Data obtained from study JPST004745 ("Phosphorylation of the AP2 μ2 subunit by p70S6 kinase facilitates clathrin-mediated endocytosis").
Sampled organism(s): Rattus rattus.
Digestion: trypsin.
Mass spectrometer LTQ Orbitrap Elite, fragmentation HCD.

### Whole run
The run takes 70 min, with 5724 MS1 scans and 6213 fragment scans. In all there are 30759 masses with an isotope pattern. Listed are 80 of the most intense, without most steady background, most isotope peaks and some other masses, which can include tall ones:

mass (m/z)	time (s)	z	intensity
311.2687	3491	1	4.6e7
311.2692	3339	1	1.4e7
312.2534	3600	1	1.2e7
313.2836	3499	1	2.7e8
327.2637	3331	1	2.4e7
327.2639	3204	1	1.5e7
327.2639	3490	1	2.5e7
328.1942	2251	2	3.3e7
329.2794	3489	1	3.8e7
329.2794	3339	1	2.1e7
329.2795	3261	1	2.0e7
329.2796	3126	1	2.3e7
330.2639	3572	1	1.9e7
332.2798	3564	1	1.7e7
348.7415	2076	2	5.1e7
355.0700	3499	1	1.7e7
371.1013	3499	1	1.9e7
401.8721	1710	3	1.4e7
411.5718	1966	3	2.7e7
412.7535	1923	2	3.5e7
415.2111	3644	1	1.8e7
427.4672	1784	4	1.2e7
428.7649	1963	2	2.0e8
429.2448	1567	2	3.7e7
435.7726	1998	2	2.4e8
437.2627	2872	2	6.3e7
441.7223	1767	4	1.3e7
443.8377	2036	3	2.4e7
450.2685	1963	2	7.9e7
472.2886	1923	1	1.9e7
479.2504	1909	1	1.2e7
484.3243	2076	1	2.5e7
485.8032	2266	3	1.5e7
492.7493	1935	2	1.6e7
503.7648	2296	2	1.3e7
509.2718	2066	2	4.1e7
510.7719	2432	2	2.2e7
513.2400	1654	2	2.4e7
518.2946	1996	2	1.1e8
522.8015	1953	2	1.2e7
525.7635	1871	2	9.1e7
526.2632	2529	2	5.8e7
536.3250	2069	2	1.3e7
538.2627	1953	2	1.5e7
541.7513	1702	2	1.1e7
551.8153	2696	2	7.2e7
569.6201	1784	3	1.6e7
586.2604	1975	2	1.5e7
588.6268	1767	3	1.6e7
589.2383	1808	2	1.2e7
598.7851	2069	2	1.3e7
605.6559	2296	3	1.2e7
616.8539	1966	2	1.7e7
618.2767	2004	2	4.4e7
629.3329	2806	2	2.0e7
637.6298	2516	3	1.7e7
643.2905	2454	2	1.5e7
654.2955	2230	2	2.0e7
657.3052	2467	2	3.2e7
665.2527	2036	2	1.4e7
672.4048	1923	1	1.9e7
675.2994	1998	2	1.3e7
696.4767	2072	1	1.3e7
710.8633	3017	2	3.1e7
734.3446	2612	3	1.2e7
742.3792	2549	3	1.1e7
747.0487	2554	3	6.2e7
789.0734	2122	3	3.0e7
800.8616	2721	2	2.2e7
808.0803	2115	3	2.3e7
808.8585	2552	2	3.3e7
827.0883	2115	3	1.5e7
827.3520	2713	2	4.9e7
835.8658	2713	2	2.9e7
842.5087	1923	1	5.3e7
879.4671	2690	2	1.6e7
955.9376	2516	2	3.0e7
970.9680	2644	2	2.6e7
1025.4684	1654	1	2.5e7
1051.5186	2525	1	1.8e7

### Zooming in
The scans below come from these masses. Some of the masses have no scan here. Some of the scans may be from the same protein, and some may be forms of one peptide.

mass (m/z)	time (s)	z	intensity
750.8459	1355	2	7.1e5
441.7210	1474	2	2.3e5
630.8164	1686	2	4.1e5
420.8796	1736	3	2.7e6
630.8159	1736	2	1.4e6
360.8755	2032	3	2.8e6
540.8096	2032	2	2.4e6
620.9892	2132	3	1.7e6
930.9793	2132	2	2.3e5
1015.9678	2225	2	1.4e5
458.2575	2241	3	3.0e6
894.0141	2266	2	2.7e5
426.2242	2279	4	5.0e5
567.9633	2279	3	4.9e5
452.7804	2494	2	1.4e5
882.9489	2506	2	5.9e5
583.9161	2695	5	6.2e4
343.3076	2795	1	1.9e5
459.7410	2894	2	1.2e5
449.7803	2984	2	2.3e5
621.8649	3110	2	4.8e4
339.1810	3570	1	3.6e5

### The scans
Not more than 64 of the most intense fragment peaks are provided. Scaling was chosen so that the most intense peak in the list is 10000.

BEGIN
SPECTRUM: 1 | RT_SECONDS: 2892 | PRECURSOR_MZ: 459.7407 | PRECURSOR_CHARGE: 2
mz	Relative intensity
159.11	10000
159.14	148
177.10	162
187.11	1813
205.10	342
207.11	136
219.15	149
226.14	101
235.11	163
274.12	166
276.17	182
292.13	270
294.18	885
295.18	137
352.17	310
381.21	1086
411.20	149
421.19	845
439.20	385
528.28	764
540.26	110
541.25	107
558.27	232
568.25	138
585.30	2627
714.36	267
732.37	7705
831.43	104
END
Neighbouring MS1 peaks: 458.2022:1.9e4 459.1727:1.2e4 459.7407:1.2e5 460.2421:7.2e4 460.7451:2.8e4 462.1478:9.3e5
Marked peaks:
mz,ion
294.18,y2+ +FK
381.21,y3+ +S
528.28,y4+ +F
585.30,y5+ +G
732.37,y6+ +F
831.43,y7+ +V
187.11,b2+ +SV
276.17,y2-H2O+
714.36,y6-H2O+
159.11,a2+
177.10,internal-FG-CO
205.10,internal-FG
207.11,internal-FS-CO
235.11,internal-FS
274.12,internal-GFS-H2O
292.13,internal-GFS
352.17,internal-FGF
439.20,internal-FGFS
Assignment: SVFGFSFK
Probability: 0.99

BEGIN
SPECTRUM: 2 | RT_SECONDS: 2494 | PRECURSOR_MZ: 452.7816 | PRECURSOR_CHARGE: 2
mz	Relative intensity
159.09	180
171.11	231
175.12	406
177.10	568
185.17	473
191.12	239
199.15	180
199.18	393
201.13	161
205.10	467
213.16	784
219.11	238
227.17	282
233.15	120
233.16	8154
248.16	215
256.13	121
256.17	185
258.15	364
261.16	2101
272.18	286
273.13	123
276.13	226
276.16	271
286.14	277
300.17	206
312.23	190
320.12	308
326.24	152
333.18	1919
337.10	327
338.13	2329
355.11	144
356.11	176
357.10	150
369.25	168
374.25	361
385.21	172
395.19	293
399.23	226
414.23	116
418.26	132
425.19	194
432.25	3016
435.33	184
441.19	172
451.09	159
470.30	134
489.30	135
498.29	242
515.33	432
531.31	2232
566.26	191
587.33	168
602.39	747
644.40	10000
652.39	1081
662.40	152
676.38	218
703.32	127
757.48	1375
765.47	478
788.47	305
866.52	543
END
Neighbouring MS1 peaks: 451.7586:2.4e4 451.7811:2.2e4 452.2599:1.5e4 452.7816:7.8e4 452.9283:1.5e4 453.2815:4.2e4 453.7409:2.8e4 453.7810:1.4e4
Marked peaks:
mz,ion
276.16,y2+ +EK
333.18,y3+ +G
432.25,y4+ +V
531.31,y5+ +V
644.40,y6+ +L
757.48,y7+ +I
261.16,b2+ +FI
374.25,b3+ +L
258.15,y2-H2O+
414.23,y4-H2O+
233.16,a2+
185.17,internal-LV-CO
199.15,internal-VV
199.18,internal-IL-CO
213.16,internal-LV
227.17,internal-IL
256.17,internal-VVG
286.14,internal-VGE
312.23,internal-LVV
326.24,internal-ILV
369.25,internal-LVVG
385.21,internal-VVGE
Assignment: FILVVGEK
Probability: 0.99

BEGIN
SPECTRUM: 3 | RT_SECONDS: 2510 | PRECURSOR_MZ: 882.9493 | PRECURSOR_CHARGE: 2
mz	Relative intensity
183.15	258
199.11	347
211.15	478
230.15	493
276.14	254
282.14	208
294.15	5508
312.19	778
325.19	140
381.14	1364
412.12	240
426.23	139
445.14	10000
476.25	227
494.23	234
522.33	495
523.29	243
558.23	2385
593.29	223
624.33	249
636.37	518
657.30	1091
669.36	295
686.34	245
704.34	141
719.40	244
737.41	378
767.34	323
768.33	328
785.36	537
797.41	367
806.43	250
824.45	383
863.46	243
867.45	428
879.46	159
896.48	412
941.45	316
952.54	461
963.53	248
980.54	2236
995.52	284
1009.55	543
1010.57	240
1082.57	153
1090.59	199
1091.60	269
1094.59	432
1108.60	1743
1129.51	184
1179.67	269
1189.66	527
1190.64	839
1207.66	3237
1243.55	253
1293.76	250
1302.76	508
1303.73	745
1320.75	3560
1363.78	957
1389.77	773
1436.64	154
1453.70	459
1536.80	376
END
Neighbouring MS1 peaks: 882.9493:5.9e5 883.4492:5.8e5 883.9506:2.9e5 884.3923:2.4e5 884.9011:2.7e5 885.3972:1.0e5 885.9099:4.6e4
Marked peaks: none made
Assignment: none found

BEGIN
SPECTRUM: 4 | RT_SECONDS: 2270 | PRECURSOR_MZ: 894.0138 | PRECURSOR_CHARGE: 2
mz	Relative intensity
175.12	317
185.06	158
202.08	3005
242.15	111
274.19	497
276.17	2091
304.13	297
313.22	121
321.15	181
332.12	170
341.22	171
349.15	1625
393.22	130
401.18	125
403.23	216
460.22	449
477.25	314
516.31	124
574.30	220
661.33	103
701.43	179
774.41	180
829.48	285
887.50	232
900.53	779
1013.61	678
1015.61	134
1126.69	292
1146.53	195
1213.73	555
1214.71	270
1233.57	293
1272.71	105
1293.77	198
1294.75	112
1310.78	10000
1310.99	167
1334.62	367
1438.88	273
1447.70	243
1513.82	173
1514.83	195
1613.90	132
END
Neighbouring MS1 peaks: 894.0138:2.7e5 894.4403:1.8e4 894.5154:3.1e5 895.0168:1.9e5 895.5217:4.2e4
Marked peaks:
mz,ion
175.12,y1+ +R
274.19,y2+ +V
403.23,y3+ +E
516.31,y4+ +I
701.43,y5+ +K[Carbamidomethyl]
829.48,y6+ +Q
900.53,y7+ +A
1013.61,y8+ +L
1126.69,y9+ +L
1213.73,y10+ +S
1310.78,y11+ +P
1438.88,y12+ +K
202.08,b2+ +SN
349.15,b3+ +F
477.25,b4+ +K
574.30,b5+ +P
661.33,b6+ +S
774.41,b7+ +L
887.50,b8+ +L
1513.82,b13+
1293.77,y11-NH3+
185.06,b2-NH3+
332.12,b3-NH3+
460.22,b4-NH3+
321.15,a3+
276.17,internal-FK
1514.83,b13+ isotope
Assignment: SNFKPSLLAQK[Carbamidomethyl]IEVR
Probability: 0.90

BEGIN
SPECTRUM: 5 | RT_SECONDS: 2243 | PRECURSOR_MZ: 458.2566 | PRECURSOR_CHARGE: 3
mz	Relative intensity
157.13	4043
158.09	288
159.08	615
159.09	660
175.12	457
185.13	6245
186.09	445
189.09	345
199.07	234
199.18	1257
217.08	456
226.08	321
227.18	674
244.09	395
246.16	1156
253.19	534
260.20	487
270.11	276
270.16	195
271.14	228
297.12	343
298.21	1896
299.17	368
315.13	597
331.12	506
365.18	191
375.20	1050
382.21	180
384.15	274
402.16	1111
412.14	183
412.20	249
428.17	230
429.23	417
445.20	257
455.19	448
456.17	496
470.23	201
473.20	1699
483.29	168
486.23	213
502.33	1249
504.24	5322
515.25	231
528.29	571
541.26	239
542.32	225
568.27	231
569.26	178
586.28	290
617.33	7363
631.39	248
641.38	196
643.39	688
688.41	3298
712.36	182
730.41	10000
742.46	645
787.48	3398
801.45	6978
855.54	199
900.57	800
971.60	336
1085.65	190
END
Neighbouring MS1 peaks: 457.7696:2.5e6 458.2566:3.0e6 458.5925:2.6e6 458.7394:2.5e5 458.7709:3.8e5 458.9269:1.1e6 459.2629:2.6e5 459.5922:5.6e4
Marked peaks:
mz,ion
260.20,y2+ +IK
502.33,y3+ +K[Glutaryl]
688.41,y4+ +W
787.48,y5+ +V
900.57,y6+ +I
971.60,y7+ +A
1085.65,y8+ +N
159.08,b2+ +AS
402.16,b4+ +EN
473.20,b5+ +A
586.28,b6+ +I
270.11,b3-H2O+
384.15,b4-H2O+
455.19,b5-H2O+
456.17,b5-NH3+
568.27,b6-H2O+
569.26,b6-NH3+
445.20,a5+
297.12,internal-ENA-H2O
299.17,internal-NAI
315.13,internal-ENA
331.12,internal-SEN
159.09,Imm-W
Assignment: ASENAIVWK[Glutaryl]IK
Probability: 0.90

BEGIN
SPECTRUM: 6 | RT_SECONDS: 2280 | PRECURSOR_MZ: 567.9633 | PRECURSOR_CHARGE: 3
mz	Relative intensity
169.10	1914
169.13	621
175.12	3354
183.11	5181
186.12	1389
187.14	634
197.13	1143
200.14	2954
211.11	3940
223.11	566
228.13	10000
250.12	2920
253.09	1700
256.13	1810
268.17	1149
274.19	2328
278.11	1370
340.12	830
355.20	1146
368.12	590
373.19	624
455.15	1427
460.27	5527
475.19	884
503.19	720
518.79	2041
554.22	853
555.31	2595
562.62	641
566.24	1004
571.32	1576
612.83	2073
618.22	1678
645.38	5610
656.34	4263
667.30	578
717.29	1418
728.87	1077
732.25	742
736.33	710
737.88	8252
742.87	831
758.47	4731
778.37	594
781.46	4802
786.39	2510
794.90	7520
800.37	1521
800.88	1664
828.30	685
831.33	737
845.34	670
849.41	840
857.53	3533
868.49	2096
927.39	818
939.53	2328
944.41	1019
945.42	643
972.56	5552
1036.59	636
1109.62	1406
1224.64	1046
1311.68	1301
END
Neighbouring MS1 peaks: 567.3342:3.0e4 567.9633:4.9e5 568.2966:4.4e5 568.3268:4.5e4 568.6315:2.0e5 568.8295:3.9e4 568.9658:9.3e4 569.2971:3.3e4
Marked peaks:
mz,ion
175.12,y1+ +R
274.19,y2+ +V
460.27,y3+ +W
645.38,y4+ +K[Carbamidomethyl]
758.47,y5+ +I
857.53,y6+ +V
972.56,y7+ +D
1109.62,y8+ +H
555.31,y8++
1224.64,y9+ +D
612.83,y9++
1311.68,y10+ +S
656.34,y10++
737.88,y11++ +Y
794.90,y12++ +N
228.13,b2+ +LN
845.34,b7+
944.41,b8+ +V
728.87,y11-H2O++
786.39,y12-NH3++
211.11,b2-NH3+
373.19,b3-H2O+
927.39,b8-NH3+
200.14,a2+
250.12,internal-NY-CO
253.09,internal-DH
278.11,internal-NY
340.12,internal-SDH
368.12,internal-DHD
455.15,internal-SDHD
503.19,internal-YSDH
Assignment: LNYSDHDVIK[Carbamidomethyl]WVR
Probability: 0.90

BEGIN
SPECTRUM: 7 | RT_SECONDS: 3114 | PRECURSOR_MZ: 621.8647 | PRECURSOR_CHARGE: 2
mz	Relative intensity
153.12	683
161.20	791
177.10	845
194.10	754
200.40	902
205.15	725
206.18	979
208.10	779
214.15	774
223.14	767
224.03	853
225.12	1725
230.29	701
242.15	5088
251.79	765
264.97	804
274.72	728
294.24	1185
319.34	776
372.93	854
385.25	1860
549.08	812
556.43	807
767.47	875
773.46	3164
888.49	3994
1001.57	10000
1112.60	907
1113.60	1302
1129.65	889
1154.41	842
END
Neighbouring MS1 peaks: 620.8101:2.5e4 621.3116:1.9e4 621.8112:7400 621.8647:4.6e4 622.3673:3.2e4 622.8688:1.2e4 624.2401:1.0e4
Marked peaks:
mz,ion
385.25,y3+ +PIR
773.46,y6+ +FQL
888.49,y7+ +D
1001.57,y8+ +L
1129.65,y9+ +Q
242.15,b2+ +IQ
1112.60,y9-NH3+
225.12,b2-NH3+
214.15,a2+
Assignment: IQLDFQLPIR
Probability: 0.98

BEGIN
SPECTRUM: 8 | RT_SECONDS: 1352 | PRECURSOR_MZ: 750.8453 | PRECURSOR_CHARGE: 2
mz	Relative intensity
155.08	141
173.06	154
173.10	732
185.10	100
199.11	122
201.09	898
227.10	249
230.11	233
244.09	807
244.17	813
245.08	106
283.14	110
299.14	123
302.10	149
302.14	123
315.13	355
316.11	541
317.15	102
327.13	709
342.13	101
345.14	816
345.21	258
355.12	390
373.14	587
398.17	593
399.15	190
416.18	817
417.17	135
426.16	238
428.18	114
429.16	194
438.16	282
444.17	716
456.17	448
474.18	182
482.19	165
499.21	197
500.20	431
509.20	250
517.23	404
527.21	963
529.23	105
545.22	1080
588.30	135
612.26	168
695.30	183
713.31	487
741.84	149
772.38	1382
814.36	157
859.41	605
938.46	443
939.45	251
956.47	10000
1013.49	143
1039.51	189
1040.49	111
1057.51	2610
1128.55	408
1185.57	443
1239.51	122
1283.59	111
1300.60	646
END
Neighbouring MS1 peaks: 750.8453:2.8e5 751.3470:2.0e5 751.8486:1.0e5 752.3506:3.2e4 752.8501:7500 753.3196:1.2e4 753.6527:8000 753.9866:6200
Marked peaks:
mz,ion
244.17,y2+ +PK
345.21,y3+ +T
1057.51,y10+
1128.55,y11+ +A
1185.57,y12+ +G
1300.60,y13+ +D
201.09,b2+ +AE
316.11,b3+ +D
373.14,b4+ +G
444.17,b5+ +A
612.26,b7+ +AP
1039.51,y10-H2O+
1040.49,y10-NH3+
1283.59,y13-NH3+
355.12,b4-H2O+
426.16,b5-H2O+
1239.51,b13-H2O+
345.14,a4+
416.18,a5+
741.84,p-H2O++
244.09,internal-DGA
302.10,internal-EDG
315.13,internal-DGAA
Assignment: AEDGAAPSPSSE[Carbamidomethyl]TPK
Probability: 0.65

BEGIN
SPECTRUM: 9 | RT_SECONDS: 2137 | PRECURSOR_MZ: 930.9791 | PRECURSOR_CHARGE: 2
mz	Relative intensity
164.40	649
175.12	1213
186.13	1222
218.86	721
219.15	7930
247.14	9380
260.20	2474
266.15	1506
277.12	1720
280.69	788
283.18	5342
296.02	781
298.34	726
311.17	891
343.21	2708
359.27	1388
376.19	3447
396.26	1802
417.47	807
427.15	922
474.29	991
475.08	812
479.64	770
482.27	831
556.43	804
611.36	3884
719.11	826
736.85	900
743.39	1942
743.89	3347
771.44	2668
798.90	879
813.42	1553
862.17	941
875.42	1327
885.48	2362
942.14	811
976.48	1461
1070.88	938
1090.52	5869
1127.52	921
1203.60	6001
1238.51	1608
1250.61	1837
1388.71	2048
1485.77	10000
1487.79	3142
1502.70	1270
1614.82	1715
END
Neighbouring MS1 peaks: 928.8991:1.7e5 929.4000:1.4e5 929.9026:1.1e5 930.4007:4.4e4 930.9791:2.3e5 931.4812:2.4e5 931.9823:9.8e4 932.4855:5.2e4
Marked peaks:
mz,ion
260.20,y2+ +IK
359.27,y3+ +V
474.29,y4+ +D
611.36,y5+ +H
813.42,y7+ +SD
976.48,y8+ +Y
1090.52,y9+ +N
1203.60,y10+ +L
1388.71,y11+ +K[Carbamidomethyl]
1485.77,y12+ +P
743.39,y12++
1614.82,y13+ +E
247.14,b2+ +VF
376.19,b3+ +E
771.44,b6+ +PK[Carbamidomethyl]L
885.48,b7+ +N
1250.61,b10+ +YSD
1502.70,b12+ +HD
798.90,y13-H2O++
219.15,a2+
277.12,internal-FE
283.18,internal-PK[Carbamidomethyl]
396.26,internal-PK[Carbamidomethyl]L
743.89,y12++ isotope
Assignment: VFEPK[Carbamidomethyl]LNYSDHDVIK
Probability: 0.90

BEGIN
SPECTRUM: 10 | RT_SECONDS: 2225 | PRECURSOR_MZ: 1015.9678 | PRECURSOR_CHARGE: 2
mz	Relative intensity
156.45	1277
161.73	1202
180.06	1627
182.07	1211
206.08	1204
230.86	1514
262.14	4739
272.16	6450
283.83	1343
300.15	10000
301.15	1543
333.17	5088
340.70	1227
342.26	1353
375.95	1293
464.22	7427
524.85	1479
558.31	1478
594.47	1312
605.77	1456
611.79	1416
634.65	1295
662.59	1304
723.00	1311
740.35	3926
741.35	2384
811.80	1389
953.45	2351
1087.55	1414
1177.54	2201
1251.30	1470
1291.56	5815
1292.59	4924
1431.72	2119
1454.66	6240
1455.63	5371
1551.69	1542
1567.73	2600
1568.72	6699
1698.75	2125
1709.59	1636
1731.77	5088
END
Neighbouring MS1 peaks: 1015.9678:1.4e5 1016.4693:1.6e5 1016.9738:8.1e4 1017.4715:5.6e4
Marked peaks:
mz,ion
262.14,y2+ +DK
333.17,y3+ +A
464.22,y4+ +M
740.35,y6+ +YI
1177.54,y10+
1568.72,y13+ +NYN
1731.77,y14+ +Y
300.15,b2+ +[Carbamidomethyl]-LE
1291.56,b10+
1454.66,b11+ +Y
1567.73,b12+ +I
1698.75,b13+ +M
1551.69,y13-NH3+
272.16,a2+
Assignment: [Carbamidomethyl]-LEYNYNSHNVYIMADK
Probability: 0.25
Not ruled out: LE[Carbamidomethyl]YNYNSHNVYIMADK (confidence 0.10)
These differ only in where the modification sits.

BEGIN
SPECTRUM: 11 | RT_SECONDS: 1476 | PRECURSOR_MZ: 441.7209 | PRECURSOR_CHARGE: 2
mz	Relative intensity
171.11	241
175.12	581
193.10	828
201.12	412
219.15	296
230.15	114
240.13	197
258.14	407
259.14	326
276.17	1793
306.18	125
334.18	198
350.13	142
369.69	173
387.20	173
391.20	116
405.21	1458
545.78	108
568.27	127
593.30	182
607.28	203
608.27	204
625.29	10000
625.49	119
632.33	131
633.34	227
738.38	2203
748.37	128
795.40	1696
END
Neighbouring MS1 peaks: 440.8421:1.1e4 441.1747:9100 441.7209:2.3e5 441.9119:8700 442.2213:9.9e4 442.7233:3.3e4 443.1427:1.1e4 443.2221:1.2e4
Marked peaks: none made
Assignment: unknown

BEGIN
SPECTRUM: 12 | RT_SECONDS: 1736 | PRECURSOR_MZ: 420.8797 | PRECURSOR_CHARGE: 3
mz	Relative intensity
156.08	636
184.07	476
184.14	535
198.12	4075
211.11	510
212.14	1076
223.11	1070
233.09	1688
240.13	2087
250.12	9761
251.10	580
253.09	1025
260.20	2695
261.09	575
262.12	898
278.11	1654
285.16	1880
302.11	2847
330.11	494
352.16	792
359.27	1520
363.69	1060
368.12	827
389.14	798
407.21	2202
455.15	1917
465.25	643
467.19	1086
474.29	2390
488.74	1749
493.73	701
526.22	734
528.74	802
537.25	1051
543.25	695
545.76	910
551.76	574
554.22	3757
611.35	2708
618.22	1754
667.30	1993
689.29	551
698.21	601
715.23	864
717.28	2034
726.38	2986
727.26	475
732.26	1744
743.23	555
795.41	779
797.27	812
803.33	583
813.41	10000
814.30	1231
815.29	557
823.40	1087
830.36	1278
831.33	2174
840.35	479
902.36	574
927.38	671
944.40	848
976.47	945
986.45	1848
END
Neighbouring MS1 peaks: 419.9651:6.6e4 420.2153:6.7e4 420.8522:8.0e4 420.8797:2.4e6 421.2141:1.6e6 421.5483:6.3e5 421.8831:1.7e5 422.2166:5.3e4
Against scan 9, the neutral mass is about 600.33 Da lighter. The peaks in common include scan 9's y2+, y3+, y4+, y5+, y7+ and y8+. Shifted by that mass: that scan's b7+ to 285.16 (b2+ here), b12+ to 902.36 (b7+ here).
Marked peaks:
mz,ion
260.20,y2+ +IK
359.27,y3+ +V
474.29,y4+ +D
611.35,y5+ +H
726.38,y6+ +D
363.69,y6++
813.41,y7+ +S
407.21,y7++
976.47,y8+ +Y
488.74,y8++
545.76,y9++ +N
285.16,b2+ +[Carbamidomethyl]-LN
902.36,b7+
537.25,y9-NH3++
352.16,internal-HDV
368.12,internal-DHD
455.15,internal-SDHD
465.25,internal-HDVI
467.19,internal-DHDV
Assignment: [Carbamidomethyl]-LNYSDHDVIK
Probability: 0.85

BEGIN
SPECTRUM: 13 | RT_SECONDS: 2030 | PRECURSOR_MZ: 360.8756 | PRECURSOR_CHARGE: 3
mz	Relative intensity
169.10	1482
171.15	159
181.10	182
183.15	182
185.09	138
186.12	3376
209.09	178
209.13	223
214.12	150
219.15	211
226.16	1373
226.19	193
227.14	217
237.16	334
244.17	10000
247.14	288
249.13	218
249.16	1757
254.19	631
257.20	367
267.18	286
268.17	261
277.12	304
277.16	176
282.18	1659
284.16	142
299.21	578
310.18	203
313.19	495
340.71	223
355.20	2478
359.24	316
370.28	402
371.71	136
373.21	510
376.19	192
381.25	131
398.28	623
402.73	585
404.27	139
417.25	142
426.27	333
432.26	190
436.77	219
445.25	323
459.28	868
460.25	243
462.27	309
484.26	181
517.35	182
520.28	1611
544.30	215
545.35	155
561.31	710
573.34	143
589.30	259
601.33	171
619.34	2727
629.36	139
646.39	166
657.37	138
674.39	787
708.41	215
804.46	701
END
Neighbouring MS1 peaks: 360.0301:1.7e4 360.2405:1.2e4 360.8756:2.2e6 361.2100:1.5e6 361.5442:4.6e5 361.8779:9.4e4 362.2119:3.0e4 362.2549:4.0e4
Marked peaks:
mz,ion
244.17,y2+ +PK
373.21,y3+ +E
520.28,y4+ +F
619.34,y5+ +V
310.18,y5++
804.46,y6+ +K[Carbamidomethyl]
402.73,y6++
459.28,y7++ +L
277.16,b2+ +YL
462.27,b3+ +K[Carbamidomethyl]
708.41,b5+ +VF
226.16,y2-H2O+
227.14,y2-NH3+
601.33,y5-H2O+
445.25,b3-NH3+
249.16,a2+
355.20,p-NH3+++
219.15,internal-VF-CO
247.14,internal-VF
277.12,internal-FE
299.21,internal-LK[Carbamidomethyl]
376.19,internal-VFE
398.28,internal-LK[Carbamidomethyl]V
432.26,internal-K[Carbamidomethyl]VF
Assignment: YLK[Carbamidomethyl]VFEPK
Probability: 0.90

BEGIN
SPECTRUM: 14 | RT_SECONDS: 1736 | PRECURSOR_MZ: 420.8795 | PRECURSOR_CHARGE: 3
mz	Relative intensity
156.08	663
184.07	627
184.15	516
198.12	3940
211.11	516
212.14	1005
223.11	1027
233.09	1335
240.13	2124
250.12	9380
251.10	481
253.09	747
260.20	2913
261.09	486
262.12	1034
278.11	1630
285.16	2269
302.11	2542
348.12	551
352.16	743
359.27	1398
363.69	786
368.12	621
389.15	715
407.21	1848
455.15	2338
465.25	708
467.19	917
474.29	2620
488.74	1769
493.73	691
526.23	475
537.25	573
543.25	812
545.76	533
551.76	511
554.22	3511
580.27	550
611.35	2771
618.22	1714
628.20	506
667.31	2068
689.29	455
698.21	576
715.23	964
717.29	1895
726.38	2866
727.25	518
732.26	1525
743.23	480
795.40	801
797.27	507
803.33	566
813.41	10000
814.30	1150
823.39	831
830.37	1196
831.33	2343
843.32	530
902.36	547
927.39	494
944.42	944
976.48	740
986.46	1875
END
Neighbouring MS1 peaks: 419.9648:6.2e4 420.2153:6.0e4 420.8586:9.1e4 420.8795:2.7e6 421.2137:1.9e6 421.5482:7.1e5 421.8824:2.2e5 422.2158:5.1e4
Same precursor as scan 12 and at about the same time. Recurring here: scan 12's y5+, y6+, y6++, y7+, y7++, y8+, y8++ and y9++.
Marked peaks:
mz,ion
260.20,y2+ +IK
359.27,y3+ +V
474.29,y4+ +D
611.35,y5+ +H
726.38,y6+ +D
363.69,y6++
813.41,y7+ +S
407.21,y7++
976.48,y8+ +Y
488.74,y8++
545.76,y9++ +N
285.16,b2+ +[Carbamidomethyl]-LN
902.36,b7+
795.40,y7-H2O+
537.25,y9-NH3++
352.16,internal-HDV
368.12,internal-DHD
455.15,internal-SDHD
465.25,internal-HDVI
467.19,internal-DHDV
Assignment: [Carbamidomethyl]-LNYSDHDVIK
Probability: 0.85

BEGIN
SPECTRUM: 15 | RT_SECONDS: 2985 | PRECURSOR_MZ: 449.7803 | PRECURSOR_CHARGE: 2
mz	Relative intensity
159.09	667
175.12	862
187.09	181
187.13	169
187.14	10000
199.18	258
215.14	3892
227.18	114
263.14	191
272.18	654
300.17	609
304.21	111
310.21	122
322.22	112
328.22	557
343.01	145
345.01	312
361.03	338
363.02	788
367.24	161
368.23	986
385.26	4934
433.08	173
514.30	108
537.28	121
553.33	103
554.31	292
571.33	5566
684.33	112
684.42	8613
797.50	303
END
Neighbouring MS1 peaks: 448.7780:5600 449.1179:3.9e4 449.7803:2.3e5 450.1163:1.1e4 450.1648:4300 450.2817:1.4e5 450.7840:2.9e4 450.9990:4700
Marked peaks:
mz,ion
175.12,y1+ +R
385.26,y3+ +PL
571.33,y4+ +W
684.42,y5+ +L
797.50,y6+ +L
215.14,b2+ +TL
328.22,b3+ +L
514.30,b4+ +W
367.24,y3-H2O+
368.23,y3-NH3+
553.33,y4-H2O+
554.31,y4-NH3+
310.21,b3-H2O+
187.14,a2+
199.18,internal-LL-CO
227.18,internal-LL
272.18,internal-LW-CO
300.17,internal-LW
159.09,Imm-W
Assignment: TLLWPLR
Probability: 0.99

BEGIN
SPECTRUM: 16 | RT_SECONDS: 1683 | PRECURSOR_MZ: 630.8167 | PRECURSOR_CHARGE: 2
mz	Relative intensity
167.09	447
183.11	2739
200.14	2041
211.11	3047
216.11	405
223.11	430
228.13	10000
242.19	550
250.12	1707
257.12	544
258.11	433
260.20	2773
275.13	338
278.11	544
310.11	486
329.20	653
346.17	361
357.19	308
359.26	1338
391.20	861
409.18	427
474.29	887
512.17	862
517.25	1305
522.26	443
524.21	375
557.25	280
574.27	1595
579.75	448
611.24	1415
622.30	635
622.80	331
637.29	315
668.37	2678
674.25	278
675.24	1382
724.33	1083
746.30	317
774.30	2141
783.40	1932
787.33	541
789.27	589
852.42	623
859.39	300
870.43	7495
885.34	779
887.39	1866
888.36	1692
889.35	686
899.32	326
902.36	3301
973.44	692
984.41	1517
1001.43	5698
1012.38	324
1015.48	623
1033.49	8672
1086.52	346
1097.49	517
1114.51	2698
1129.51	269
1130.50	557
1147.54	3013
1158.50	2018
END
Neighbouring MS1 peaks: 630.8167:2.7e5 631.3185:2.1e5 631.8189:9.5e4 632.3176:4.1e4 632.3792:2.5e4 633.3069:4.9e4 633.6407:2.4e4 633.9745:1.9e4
The same neutral mass as scan 12, in a different charge state. A modification may sit on another residue here, which would move the fragments between the two sites. The peaks in common include that scan's b7+, y2+, y3+ and y4+.
Marked peaks:
mz,ion
260.20,y2+ +IK
359.26,y3+ +V
474.29,y4+ +D
668.37,y5+ +H[Carbamidomethyl]
783.40,y6+ +D
870.43,y7+ +S
1033.49,y8+ +Y
517.25,y8++
1147.54,y9+ +N
574.27,y9++
228.13,b2+ +LN
391.20,b3+ +Y
787.33,b6+ +SDH[Carbamidomethyl]
902.36,b7+ +D
1001.43,b8+ +V
1114.51,b9+ +I
242.19,y2-H2O+
852.42,y7-H2O+
1015.48,y8-H2O+
1130.50,y9-NH3+
211.11,b2-NH3+
885.34,b7-NH3+
984.41,b8-NH3+
1097.49,b9-NH3+
200.14,a2+
973.44,a8+
1086.52,a9+
622.30,p-NH3++
250.12,internal-NY-CO
278.11,internal-NY
310.11,internal-DH[Carbamidomethyl]
409.18,internal-H[Carbamidomethyl]DV
512.17,internal-SDH[Carbamidomethyl]D
522.26,internal-H[Carbamidomethyl]DVI
524.21,internal-DH[Carbamidomethyl]DV
Assignment: LNYSDH[Carbamidomethyl]DVIK
Probability: 0.75

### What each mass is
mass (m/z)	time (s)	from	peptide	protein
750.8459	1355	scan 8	AEDGAAPSPSSE[Carbamidomethyl]TPK (uncertain)	Marcks, if the peptide is right
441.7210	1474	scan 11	unlabelled	-
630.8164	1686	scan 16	LNYSDH[Carbamidomethyl]DVIK (uncertain)	Ap2m1, if the peptide is right
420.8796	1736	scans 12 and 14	[Carbamidomethyl]-LNYSDHDVIK	Ap2m1
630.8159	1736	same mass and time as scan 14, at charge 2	[Carbamidomethyl]-LNYSDHDVIK	Ap2m1
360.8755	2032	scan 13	YLK[Carbamidomethyl]VFEPK	Ap2m1
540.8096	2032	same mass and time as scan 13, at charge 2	YLK[Carbamidomethyl]VFEPK	Ap2m1
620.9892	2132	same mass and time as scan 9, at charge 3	VFEPK[Carbamidomethyl]LNYSDHDVIK	Ap2m1
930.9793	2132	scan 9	VFEPK[Carbamidomethyl]LNYSDHDVIK	Ap2m1
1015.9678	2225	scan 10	[Carbamidomethyl]-LEYNYNSHNVYIMADK (only a guess)	GFP, if the peptide is right
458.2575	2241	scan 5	ASENAIVWK[Glutaryl]IK	Ap2m1
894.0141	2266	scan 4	SNFKPSLLAQK[Carbamidomethyl]IEVR	Ap2m1
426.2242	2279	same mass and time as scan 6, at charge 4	LNYSDHDVIK[Carbamidomethyl]WVR	Ap2m1
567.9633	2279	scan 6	LNYSDHDVIK[Carbamidomethyl]WVR	Ap2m1
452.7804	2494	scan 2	FILVVGEK	Tars1
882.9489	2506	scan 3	unlabelled	-
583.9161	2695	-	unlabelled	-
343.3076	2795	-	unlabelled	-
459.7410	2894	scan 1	SVFGFSFK	Tars1
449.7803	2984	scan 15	TLLWPLR	Ttll12
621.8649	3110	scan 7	IQLDFQLPIR	Tars1 (or a close relative)
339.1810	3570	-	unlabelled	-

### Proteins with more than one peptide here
- Scans 1, 2 and 7: 3 peptides of Threonine--tRNA ligase 1, cytoplasmic (Tars1, Q5XHY5, Rattus norvegicus). These scans cover residues 460-467, 533-542 and 644-651 of its 695 residues. 1 of the peptides could also come from a close relative.
- Scans 4, 5, 6, 9, 12, 13 and 14: 6 peptides of AP-2 complex subunit mu (Ap2m1, P84092, Rattus norvegicus). These scans cover residues 309-323, 346-356 and 403-423 of its 435 residues. Scan 16 may belong here too.